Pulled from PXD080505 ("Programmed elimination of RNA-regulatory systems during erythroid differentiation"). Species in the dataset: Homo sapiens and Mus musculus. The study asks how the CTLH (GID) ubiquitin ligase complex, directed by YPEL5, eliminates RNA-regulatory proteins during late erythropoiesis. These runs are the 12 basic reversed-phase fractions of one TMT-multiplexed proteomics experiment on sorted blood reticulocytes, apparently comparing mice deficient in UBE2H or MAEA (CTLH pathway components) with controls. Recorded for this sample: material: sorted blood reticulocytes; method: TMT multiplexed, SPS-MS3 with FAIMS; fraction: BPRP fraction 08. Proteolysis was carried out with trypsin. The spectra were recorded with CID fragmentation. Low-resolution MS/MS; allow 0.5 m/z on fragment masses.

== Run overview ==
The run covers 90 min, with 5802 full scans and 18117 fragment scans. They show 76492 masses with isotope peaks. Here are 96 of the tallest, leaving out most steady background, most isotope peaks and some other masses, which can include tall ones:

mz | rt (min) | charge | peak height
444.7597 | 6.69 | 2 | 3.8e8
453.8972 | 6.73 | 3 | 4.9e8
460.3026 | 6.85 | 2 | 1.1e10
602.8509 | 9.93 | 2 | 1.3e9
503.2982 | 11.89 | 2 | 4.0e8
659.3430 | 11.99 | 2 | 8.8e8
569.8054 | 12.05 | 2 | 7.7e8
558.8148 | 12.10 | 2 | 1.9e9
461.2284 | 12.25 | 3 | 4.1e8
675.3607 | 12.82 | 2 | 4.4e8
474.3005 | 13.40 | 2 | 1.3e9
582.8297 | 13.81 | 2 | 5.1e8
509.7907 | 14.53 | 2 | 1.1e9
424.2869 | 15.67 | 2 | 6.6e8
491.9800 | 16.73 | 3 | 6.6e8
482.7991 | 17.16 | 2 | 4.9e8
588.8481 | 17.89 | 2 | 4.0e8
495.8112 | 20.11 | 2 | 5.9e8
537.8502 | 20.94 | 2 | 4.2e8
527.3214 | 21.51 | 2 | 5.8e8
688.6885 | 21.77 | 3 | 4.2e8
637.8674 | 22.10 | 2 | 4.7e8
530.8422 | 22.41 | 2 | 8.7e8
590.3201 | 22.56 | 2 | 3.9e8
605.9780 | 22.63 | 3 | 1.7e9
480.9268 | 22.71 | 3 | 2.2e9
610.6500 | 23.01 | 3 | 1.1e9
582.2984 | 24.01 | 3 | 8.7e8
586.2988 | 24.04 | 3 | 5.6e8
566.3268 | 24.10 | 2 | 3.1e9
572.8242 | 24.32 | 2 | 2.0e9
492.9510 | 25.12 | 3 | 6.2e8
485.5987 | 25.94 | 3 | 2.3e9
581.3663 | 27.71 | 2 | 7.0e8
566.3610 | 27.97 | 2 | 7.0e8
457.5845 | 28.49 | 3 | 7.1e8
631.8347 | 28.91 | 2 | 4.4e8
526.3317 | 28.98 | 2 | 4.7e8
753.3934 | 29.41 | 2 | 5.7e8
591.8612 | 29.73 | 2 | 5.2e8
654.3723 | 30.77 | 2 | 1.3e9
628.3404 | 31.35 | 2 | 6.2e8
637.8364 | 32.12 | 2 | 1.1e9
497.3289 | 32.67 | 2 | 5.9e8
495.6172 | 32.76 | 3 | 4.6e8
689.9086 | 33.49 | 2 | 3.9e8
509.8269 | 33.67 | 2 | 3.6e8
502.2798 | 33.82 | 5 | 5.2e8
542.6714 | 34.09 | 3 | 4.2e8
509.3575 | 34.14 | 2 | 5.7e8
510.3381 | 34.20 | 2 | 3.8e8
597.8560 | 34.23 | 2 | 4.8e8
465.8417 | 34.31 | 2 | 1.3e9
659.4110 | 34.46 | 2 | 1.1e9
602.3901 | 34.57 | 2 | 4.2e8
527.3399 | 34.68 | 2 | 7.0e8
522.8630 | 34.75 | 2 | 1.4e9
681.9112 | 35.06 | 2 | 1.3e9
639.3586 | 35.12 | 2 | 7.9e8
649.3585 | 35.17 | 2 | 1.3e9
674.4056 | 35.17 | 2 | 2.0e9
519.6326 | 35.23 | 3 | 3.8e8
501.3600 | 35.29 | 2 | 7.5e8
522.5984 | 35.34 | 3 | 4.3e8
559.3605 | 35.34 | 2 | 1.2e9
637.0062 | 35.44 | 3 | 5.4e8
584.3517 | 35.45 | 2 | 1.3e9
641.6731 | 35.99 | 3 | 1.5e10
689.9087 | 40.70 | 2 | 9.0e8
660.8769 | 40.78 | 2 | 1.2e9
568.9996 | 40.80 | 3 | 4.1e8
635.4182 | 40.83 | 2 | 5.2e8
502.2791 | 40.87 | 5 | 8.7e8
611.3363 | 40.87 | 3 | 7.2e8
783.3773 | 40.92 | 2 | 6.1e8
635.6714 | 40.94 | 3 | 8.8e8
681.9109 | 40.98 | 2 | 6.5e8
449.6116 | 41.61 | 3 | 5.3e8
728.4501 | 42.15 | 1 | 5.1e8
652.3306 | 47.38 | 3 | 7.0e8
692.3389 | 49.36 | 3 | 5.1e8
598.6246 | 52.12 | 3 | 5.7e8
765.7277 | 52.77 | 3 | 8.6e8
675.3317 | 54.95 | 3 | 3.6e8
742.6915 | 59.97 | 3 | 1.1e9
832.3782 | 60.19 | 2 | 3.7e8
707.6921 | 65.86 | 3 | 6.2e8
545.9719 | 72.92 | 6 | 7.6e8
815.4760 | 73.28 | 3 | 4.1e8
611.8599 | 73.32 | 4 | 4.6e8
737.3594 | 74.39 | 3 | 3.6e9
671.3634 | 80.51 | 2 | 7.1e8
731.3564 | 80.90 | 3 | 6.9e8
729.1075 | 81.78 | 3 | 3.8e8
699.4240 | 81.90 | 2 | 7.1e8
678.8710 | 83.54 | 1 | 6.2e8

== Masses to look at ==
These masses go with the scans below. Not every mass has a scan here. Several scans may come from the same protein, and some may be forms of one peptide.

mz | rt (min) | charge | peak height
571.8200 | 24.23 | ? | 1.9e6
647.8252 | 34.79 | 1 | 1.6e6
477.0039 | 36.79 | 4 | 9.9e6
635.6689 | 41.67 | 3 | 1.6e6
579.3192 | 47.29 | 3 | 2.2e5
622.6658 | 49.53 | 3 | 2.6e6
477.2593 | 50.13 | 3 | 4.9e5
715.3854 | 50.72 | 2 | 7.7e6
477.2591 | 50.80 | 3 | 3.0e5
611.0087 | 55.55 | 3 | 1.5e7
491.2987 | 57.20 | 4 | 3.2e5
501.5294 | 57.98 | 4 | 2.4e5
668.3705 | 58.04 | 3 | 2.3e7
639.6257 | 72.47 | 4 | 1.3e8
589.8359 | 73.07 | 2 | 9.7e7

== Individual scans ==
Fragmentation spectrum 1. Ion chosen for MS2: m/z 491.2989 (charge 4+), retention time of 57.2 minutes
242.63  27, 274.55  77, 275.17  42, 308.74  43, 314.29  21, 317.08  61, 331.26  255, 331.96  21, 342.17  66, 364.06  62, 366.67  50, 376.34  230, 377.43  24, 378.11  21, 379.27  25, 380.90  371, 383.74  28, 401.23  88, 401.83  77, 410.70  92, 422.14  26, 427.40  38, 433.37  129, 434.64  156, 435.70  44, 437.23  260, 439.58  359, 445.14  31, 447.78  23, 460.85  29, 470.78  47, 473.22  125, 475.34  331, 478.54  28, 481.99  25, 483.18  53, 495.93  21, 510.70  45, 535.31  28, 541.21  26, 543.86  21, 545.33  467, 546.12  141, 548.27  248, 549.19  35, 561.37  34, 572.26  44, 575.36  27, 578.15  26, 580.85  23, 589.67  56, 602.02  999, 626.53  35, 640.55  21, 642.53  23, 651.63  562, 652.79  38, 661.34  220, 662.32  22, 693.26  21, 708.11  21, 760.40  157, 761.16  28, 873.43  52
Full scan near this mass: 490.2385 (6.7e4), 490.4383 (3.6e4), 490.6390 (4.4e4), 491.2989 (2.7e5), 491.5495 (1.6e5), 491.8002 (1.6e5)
ID: [+229.1629]-GNM[+15.9949]IVIVLGHHLGK[+229.1629]
Certainty: 99%
From: Hemoglobin subunit beta-1 (Hbb-b1, P02088) (or a close relative)
Annotation: 331.26 y7(3+) or b4(2+), 376.34 y1, 377.43 y1+i, 380.90 b5(2+), 401.23 b2, 410.70 y5(2+), 433.37 y2, 434.64 y10(3+), 437.23 b6(2+), 439.58 y6(2+), 473.22 b11(3+), 495.93 y7(2+), 545.33 y8(2+), 548.27 b3, 549.19 b3+i, 602.02 y9(2+), 651.63 y10(2+), 661.34 b4, 662.32 b4+i, 760.40 b5, 873.43 b6

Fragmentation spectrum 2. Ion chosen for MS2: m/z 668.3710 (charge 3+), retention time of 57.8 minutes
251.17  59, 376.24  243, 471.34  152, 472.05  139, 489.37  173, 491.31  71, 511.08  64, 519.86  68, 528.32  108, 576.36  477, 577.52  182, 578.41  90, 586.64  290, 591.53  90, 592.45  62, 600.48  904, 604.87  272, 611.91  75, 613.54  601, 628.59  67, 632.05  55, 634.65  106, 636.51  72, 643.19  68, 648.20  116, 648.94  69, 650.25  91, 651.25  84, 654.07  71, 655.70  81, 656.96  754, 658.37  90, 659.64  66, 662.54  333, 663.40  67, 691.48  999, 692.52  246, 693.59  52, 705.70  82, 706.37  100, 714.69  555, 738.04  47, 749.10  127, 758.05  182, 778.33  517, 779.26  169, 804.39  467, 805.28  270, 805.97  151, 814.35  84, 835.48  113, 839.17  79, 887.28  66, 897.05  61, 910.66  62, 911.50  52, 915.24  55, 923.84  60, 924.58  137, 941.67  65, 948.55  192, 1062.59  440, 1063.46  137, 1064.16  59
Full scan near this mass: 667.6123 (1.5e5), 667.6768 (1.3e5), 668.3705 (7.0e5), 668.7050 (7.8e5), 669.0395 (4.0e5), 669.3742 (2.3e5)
ID: [+229.1629]-TAFNDGLNHLDSLK[+229.1629]
Certainty: 99%
From: Hemoglobin subunit beta-1 (Hbb-b1, P02088) (or a close relative)
Annotation: 376.24 y1, 471.34 y2-H2O or y6(2+), 489.37 y2, 528.32 y7(2+), 576.36 y3, 577.52 y3+i, 591.53 b9-H2O(2+), 600.48 b9(2+), 613.54 y9(2+), 656.96 b10(2+), 662.54 prec-H2O(3+), 691.48 y4, 692.52 y4+i, 714.69 b11(2+), 749.10 b12-H2O(2+), 758.05 b12(2+), 778.33 b5, 779.26 b5+i, 804.39 y5, 805.28 y5+i, 814.35 b13(2+), 835.48 b6, 924.58 y6-NH3, 941.67 y6, 948.55 b7, 1062.59 b8, 1063.46 b8+i

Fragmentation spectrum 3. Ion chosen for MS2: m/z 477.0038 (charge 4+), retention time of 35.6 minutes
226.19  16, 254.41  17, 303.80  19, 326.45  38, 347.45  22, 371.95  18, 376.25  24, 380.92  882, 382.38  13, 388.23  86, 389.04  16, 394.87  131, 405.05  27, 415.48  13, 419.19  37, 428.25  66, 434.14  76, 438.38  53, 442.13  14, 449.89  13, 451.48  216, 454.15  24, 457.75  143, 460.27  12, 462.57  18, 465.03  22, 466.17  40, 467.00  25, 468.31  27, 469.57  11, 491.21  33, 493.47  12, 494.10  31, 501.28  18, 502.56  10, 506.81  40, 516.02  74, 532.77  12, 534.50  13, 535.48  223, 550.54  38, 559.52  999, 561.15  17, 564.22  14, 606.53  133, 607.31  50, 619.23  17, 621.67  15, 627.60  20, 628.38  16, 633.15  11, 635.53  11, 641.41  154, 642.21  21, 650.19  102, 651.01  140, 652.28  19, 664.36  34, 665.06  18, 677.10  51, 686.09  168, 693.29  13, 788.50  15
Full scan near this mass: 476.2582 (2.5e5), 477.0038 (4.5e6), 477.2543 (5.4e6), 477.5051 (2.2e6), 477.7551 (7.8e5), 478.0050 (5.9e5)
ID: no reliable match

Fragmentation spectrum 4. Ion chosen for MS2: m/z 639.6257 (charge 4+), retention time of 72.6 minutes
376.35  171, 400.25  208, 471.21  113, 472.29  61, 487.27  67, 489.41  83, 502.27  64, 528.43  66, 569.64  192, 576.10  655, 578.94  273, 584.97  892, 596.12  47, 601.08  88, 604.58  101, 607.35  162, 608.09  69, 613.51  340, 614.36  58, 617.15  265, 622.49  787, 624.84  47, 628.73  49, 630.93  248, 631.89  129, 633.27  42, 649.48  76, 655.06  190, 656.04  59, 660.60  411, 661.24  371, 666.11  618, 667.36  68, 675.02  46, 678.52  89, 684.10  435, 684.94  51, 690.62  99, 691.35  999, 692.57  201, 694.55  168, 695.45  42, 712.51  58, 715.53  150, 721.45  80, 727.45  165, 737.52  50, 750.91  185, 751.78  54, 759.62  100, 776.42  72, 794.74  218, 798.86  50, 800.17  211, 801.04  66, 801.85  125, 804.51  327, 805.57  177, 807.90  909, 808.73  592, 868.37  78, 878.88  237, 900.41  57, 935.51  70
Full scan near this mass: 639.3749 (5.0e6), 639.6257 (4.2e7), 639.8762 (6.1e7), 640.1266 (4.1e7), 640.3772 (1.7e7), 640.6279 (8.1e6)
Against scan 2, this peptide measures about 552.38 Da heavier. Shared peaks include that scan's y1, y2, y4, y5 and y9(2+).
ID: [+229.1629]-K[+229.1629]VITAFN[-17.0265]DGLNHLDSLK[+229.1629]
Certainty: 65%
From: Hemoglobin subunit beta-1 (Hbb-b1, P02088) (or a close relative), if the peptide is right
Annotation: 376.35 y1, 400.25 b3(2+), 489.41 y2, 576.10 y3 or y8-H2O(2+), 584.97 y8(2+), 613.51 y9(2+), 622.49 b13(3+), 666.11 b8(2+), 691.35 y4, 694.55 b9(2+), 750.91 b10(2+), 804.51 y5, 805.57 y5+i, 807.90 b11(2+), 878.88 y14(2+), 935.51 y15(2+)

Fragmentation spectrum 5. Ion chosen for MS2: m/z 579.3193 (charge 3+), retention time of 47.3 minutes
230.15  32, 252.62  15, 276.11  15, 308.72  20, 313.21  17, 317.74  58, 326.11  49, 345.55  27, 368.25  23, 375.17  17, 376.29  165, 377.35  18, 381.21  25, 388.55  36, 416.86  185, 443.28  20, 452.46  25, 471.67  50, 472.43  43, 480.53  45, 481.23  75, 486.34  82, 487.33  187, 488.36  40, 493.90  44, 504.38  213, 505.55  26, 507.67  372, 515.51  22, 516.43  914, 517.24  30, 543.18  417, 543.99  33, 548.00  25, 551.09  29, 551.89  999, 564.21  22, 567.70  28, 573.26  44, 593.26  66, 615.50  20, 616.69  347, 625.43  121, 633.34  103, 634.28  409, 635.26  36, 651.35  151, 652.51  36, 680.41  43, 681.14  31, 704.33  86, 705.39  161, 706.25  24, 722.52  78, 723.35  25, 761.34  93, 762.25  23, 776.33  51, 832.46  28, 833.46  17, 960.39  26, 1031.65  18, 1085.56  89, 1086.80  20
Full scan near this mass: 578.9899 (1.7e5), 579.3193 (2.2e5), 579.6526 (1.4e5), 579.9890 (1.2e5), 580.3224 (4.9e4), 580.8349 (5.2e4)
ID: unidentified

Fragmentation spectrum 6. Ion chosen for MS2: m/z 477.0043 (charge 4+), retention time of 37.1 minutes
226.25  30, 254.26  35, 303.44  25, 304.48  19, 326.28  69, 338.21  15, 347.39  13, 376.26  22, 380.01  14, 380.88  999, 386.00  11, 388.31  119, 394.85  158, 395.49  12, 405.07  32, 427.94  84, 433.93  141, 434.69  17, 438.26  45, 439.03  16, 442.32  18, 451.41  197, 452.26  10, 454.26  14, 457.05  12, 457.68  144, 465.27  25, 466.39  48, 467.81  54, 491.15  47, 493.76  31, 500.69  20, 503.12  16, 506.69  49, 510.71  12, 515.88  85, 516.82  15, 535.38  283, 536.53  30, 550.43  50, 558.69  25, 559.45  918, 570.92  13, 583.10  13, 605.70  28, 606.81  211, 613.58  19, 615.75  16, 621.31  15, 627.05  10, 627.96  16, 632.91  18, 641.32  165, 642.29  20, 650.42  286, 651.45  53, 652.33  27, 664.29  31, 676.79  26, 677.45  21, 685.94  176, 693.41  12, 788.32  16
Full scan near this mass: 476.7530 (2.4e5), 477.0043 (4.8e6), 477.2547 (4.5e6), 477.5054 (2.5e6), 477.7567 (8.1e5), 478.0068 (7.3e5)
ID: [+229.1629]-GTFASLS[-18.0106]ELHC[+57.0215]DK[+229.1629]
Certainty: 60%
Competing matches: [+229.1629]-GTFAS[-18.0106]LSELHC[+57.0215]DK[+229.1629] (confidence 20%); [+229.1629]-GTFASLSE[-18.0106]LHC[+57.0215]DK[+229.1629] (confidence 5%)
From: Hemoglobin subunit beta-1 (Hbb-b1, P02088) (or a close relative)
Annotation under the best match: 326.28 y3(2+), 376.26 y1, 388.31 b2, 394.85 y4(2+) or b6-H2O(2+), 433.93 y9(3+), 438.26 b7(2+), 451.41 y5(2+), 457.68 y10(3+), 515.88 y6(2+), 535.38 b3, 536.53 b3+i, 559.45 b9(2+), 606.81 y8(2+), 641.32 y9-H2O(2+), 650.42 y9(2+), 685.94 y10(2+)

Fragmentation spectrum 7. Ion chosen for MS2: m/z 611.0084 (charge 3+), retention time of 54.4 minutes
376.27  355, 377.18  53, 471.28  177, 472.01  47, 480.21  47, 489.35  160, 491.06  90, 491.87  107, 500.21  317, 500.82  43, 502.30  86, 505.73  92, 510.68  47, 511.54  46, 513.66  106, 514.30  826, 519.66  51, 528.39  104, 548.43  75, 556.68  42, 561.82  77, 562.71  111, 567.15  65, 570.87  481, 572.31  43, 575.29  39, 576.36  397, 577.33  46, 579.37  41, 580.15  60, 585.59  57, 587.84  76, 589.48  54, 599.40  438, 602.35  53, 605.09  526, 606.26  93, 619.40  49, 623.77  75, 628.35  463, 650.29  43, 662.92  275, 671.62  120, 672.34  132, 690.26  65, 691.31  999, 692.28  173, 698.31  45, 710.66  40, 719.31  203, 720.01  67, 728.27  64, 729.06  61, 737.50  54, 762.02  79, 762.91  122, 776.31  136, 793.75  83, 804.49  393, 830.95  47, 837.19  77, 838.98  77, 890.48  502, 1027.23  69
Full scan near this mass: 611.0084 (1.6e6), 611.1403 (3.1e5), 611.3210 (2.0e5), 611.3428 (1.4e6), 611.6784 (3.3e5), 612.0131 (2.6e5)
Against scan 2, this peptide measures about 172.09 Da lighter. Shared peaks include that scan's y1, y2, y3, y4, y5 and y7(2+). Shifted by that mass, divided by the ion's charge: scan 2's b7 to 776.31 (b5 here), b8 to 890.48 (b6 here), b9(2+) to 514.30 (b7(2+) here), b10(2+) to 570.87 (b8(2+) here), b11(2+) to 628.35 (b9(2+) here).
ID: [+229.1629]-FNDGLNHLDSLK[+229.1629]
Certainty: 99%
From: Hemoglobin subunit beta-1 (Hbb-b1, P02088) (or a close relative)
Annotation: 376.27 y1, 471.28 y6(2+) or y2-H2O, 489.35 y2, 505.73 b7-NH3(2+) or b7-H2O(2+), 514.30 b7(2+), 528.39 y7(2+), 570.87 b8(2+), 576.36 y3, 577.33 y3+i, 605.09 prec-H2O(3+), 628.35 b9(2+), 662.92 b10-H2O(2+), 691.31 y4, 692.28 y4+i, 776.31 b5, 804.49 y5, 890.48 b6

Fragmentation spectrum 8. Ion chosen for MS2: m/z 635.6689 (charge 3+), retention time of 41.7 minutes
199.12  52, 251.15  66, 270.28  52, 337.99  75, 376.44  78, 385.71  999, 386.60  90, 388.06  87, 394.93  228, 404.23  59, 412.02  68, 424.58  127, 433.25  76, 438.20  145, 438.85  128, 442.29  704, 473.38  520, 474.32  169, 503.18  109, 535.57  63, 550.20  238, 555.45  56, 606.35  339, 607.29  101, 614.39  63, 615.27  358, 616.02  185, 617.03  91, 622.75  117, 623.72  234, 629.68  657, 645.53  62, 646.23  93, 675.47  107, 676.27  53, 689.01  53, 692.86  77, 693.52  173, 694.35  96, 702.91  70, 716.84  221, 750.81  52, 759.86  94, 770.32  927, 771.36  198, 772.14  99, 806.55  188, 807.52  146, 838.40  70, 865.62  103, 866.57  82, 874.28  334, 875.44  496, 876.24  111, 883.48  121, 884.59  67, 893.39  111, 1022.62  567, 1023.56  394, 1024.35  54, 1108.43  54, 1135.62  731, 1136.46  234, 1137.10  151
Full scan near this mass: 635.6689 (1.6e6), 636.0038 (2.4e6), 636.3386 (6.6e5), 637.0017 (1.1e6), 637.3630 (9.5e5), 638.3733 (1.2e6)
ID: [+229.1629]-GTFASLSELHC[+57.0215]D[-18.0106]K[+229.1629]
Certainty: 90%
From: Hemoglobin subunit beta-1 (Hbb-b1, P02088) (or a close relative)
Annotation: 376.44 y1, 385.71 y4(2+), 394.93 b6-H2O(2+), 442.29 y5(2+), 473.38 y2, 474.32 y2+i, 535.57 b3, 550.20 y7(2+), 606.35 b4, 607.29 b4+i, 629.68 prec-H2O(3+), 675.47 b5-H2O, 676.27 b5-H2O+i, 693.52 b5, 694.35 b5+i, 716.84 b11(2+), 759.86 y11(2+), 770.32 y4, 771.36 y4+i, 806.55 b6, 865.62 y5-H2O or a7, 883.48 y5, 884.59 y5+i, 893.39 b7, 1022.62 b8, 1023.56 b8+i, 1135.62 b9, 1136.46 b9+i

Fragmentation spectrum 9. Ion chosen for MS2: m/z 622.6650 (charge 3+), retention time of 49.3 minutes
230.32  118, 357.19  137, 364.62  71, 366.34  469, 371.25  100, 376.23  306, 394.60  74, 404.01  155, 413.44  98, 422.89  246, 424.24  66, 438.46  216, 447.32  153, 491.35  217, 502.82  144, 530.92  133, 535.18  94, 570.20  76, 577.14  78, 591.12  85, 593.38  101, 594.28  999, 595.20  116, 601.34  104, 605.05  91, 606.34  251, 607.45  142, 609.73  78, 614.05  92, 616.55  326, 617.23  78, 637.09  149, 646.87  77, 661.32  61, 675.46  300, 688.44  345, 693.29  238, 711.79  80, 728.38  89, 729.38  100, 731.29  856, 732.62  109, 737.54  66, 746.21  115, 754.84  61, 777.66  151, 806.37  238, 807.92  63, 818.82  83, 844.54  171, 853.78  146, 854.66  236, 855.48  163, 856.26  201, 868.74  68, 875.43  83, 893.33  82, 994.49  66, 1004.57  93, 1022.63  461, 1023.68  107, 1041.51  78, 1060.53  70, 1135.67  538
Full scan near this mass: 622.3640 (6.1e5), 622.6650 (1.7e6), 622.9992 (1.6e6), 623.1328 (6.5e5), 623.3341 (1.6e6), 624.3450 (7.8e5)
Against scan 8, the neutral mass is about 39.01 Da lighter. Shared peaks include that scan's b3, b4, b5, b6, b7, b8, b9 and y1. Moved by the same mass, divided by the ion's charge: that scan's y4 to 731.29, y4(2+) to 366.34, y5 to 844.54, y5(2+) to 422.89, y7(2+) to 530.92.
ID: [+229.1629]-GTFASLSELHCDK[+229.1629]
Certainty: 99%
From: Hemoglobin subunit beta-1 (Hbb-b1, P02088) (or a close relative)
Annotation: 366.34 y4(2+), 376.23 y1, 404.01 b6(2+), 422.89 y5(2+), 438.46 b7-H2O(2+), 447.32 b7(2+), 491.35 y2, 502.82 b8-H2O(2+), 530.92 y7(2+), 535.18 b3, 577.14 y3-NH3, 594.28 y3, 595.20 y3+i, 606.34 b4, 616.55 prec-H2O(3+), 637.09 b10(2+), 675.46 b5-H2O, 688.44 b11(2+), 693.29 b5, 731.29 y4, 746.21 b12(2+), 806.37 b6, 844.54 y5, 875.43 b7-H2O, 893.33 b7, 1022.63 b8, 1023.68 b8+i, 1060.53 y7, 1135.67 b9

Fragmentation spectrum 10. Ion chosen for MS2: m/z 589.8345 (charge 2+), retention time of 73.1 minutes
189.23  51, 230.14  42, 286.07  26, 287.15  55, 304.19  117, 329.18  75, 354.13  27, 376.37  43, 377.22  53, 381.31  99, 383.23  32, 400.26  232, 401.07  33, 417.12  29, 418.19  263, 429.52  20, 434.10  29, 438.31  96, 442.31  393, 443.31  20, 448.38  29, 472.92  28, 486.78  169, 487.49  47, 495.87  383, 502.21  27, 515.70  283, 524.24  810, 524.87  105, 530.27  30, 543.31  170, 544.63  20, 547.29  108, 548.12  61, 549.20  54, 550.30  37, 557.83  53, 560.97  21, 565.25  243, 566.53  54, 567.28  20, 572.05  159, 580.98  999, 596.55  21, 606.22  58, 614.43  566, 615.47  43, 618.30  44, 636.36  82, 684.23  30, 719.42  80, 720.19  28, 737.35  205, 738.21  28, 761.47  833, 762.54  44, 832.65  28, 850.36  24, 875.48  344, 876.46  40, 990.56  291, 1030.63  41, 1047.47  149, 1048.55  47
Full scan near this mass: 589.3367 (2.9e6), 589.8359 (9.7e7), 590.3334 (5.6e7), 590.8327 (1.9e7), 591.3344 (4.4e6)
ID: [+229.1629]-VITAFNDGL
Certainty: 99%
From: Hemoglobin subunit beta-1 (Hbb-b1, P02088) (or a close relative)
Annotation: 189.23 y2, 286.07 y3-H2O, 287.15 y3-NH3, 304.19 y3, 329.18 b1, 400.26 y4-H2O, 418.19 y4, 442.31 b2, 443.31 b2+i, 543.31 b3, 547.29 y5-H2O, 565.25 y5, 580.98 prec-H2O(2+), 614.43 b4, 615.47 b4+i, 618.30 y6-H2O, 636.36 y6, 719.42 y7-H2O, 737.35 y7, 738.21 y7+i, 761.47 b5, 762.54 b5+i, 850.36 y8, 875.48 b6, 876.46 b6+i, 990.56 b7, 1030.63 b8-NH3, 1047.47 b8, 1048.55 b8+i

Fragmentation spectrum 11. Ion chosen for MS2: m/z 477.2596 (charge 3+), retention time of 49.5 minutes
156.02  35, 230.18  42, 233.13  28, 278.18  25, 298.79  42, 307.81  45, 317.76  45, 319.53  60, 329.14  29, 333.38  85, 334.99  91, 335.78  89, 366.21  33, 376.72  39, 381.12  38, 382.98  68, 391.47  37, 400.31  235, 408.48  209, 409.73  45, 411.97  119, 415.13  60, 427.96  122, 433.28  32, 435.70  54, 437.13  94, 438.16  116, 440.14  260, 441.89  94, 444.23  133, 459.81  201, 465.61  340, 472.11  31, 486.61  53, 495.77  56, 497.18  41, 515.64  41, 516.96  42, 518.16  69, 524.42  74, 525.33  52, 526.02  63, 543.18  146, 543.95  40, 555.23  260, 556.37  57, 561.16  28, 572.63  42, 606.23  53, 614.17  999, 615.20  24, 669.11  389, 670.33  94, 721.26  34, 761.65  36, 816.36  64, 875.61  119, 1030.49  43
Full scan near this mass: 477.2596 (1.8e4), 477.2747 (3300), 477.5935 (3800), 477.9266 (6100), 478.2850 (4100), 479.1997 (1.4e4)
Against scan 10, the neutral mass is about 251.10 Da heavier. The peaks in common include scan 10's b1, b3 and b4. Shifted by that mass: scan 10's y2 to 440.14 (y4 here), y3 to 555.23 (y5 here), y4 to 669.11 (y6 here), y5 to 816.36 (y7 here).
ID: [+229.1629]-VITAFNDGLNH
Certainty: 99%
From: Hemoglobin subunit beta-1 (Hbb-b1, P02088) (or a close relative)
Annotation: 156.02 y1, 278.18 y5(2+), 329.14 b1, 334.99 y6(2+), 381.12 b5(2+), 382.98 y3, 408.48 y7(2+), 438.16 b6(2+), 440.14 y4, 444.23 y8(2+), 495.77 b7(2+), 543.18 b3, 555.23 y5, 556.37 y5+i, 614.17 b4, 615.20 b4+i, 669.11 y6, 816.36 y7

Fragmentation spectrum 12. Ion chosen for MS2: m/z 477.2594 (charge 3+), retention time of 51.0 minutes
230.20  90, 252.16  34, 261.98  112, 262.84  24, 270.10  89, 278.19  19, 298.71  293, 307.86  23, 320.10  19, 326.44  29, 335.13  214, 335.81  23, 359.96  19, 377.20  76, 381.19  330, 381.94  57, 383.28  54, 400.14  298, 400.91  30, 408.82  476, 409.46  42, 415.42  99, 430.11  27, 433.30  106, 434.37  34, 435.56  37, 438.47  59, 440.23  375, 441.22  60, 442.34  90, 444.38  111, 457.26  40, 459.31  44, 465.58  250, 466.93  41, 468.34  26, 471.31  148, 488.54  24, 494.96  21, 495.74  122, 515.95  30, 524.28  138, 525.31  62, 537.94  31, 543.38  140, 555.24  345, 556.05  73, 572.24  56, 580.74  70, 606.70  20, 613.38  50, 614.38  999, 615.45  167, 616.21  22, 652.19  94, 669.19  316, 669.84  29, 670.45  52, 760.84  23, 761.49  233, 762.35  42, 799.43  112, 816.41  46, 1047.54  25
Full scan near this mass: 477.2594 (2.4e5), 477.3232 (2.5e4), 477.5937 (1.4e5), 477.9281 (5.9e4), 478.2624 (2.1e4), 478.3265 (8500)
The same precursor as scan 11, but 2 min later. The peaks in common include scan 11's y3, y4, y5, y6, y6(2+), y7, y7(2+) and y8(2+).
ID: [+229.1629]-VITAFNDGLNH
Certainty: 99%
From: Hemoglobin subunit beta-1 (Hbb-b1, P02088) (or a close relative)
Annotation: 252.16 y2-H2O, 270.10 y2, 335.13 y6(2+), 381.19 b5(2+), 383.28 y3, 400.14 y7-NH3(2+) or y7-H2O(2+), 408.82 y7(2+), 440.23 y4, 441.22 y4+i, 442.34 b2, 444.38 y8(2+), 471.31 prec-H2O(3+), 494.96 y9(2+), 495.74 b7(2+), 524.28 b8(2+), 543.38 b3, 555.24 y5, 556.05 y5+i, 614.38 b4, 615.45 b4+i, 669.19 y6, 761.49 b5, 762.35 b5+i, 816.41 y7, 1047.54 b8

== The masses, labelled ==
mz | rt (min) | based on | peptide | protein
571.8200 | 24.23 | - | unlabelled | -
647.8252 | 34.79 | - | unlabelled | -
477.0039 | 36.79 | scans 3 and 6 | [+229.1629]-GTFASLS[-18.0106]ELHC[+57.0215]DK[+229.1629] (site uncertain) | Hbb-b1 (or a close relative)
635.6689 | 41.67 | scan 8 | [+229.1629]-GTFASLSELHC[+57.0215]D[-18.0106]K[+229.1629] | Hbb-b1 (or a close relative)
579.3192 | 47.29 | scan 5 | unlabelled | -
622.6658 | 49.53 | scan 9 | [+229.1629]-GTFASLSELHCDK[+229.1629] | Hbb-b1 (or a close relative)
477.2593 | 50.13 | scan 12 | [+229.1629]-VITAFNDGLNH | Hbb-b1 (or a close relative)
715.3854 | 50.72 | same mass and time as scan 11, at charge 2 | [+229.1629]-VITAFNDGLNH | Hbb-b1 (or a close relative)
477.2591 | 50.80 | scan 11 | [+229.1629]-VITAFNDGLNH | Hbb-b1 (or a close relative)
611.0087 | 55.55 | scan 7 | [+229.1629]-FNDGLNHLDSLK[+229.1629] | Hbb-b1 (or a close relative)
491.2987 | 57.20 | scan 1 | [+229.1629]-GNM[+15.9949]IVIVLGHHLGK[+229.1629] | Hbb-b1 (or a close relative)
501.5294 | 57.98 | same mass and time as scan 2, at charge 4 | [+229.1629]-TAFNDGLNHLDSLK[+229.1629] | Hbb-b1 (or a close relative)
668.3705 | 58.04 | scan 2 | [+229.1629]-TAFNDGLNHLDSLK[+229.1629] | Hbb-b1 (or a close relative)
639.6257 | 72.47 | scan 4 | [+229.1629]-K[+229.1629]VITAFN[-17.0265]DGLNHLDSLK[+229.1629] (uncertain) | Hbb-b1 (or a close relative), if the peptide is right
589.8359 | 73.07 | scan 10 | [+229.1629]-VITAFNDGL | Hbb-b1 (or a close relative)

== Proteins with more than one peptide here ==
- Scans 1, 2, 6, 7, 8, 9, 10, 11 and 12: 6 peptides of Hemoglobin subunit beta-1 (Hbb-b1, P02088). These scans cover residues 68-96 and 108-121 of its 147 residues. 1 of the peptides could also come from a close relative. Scan 4 may belong here too.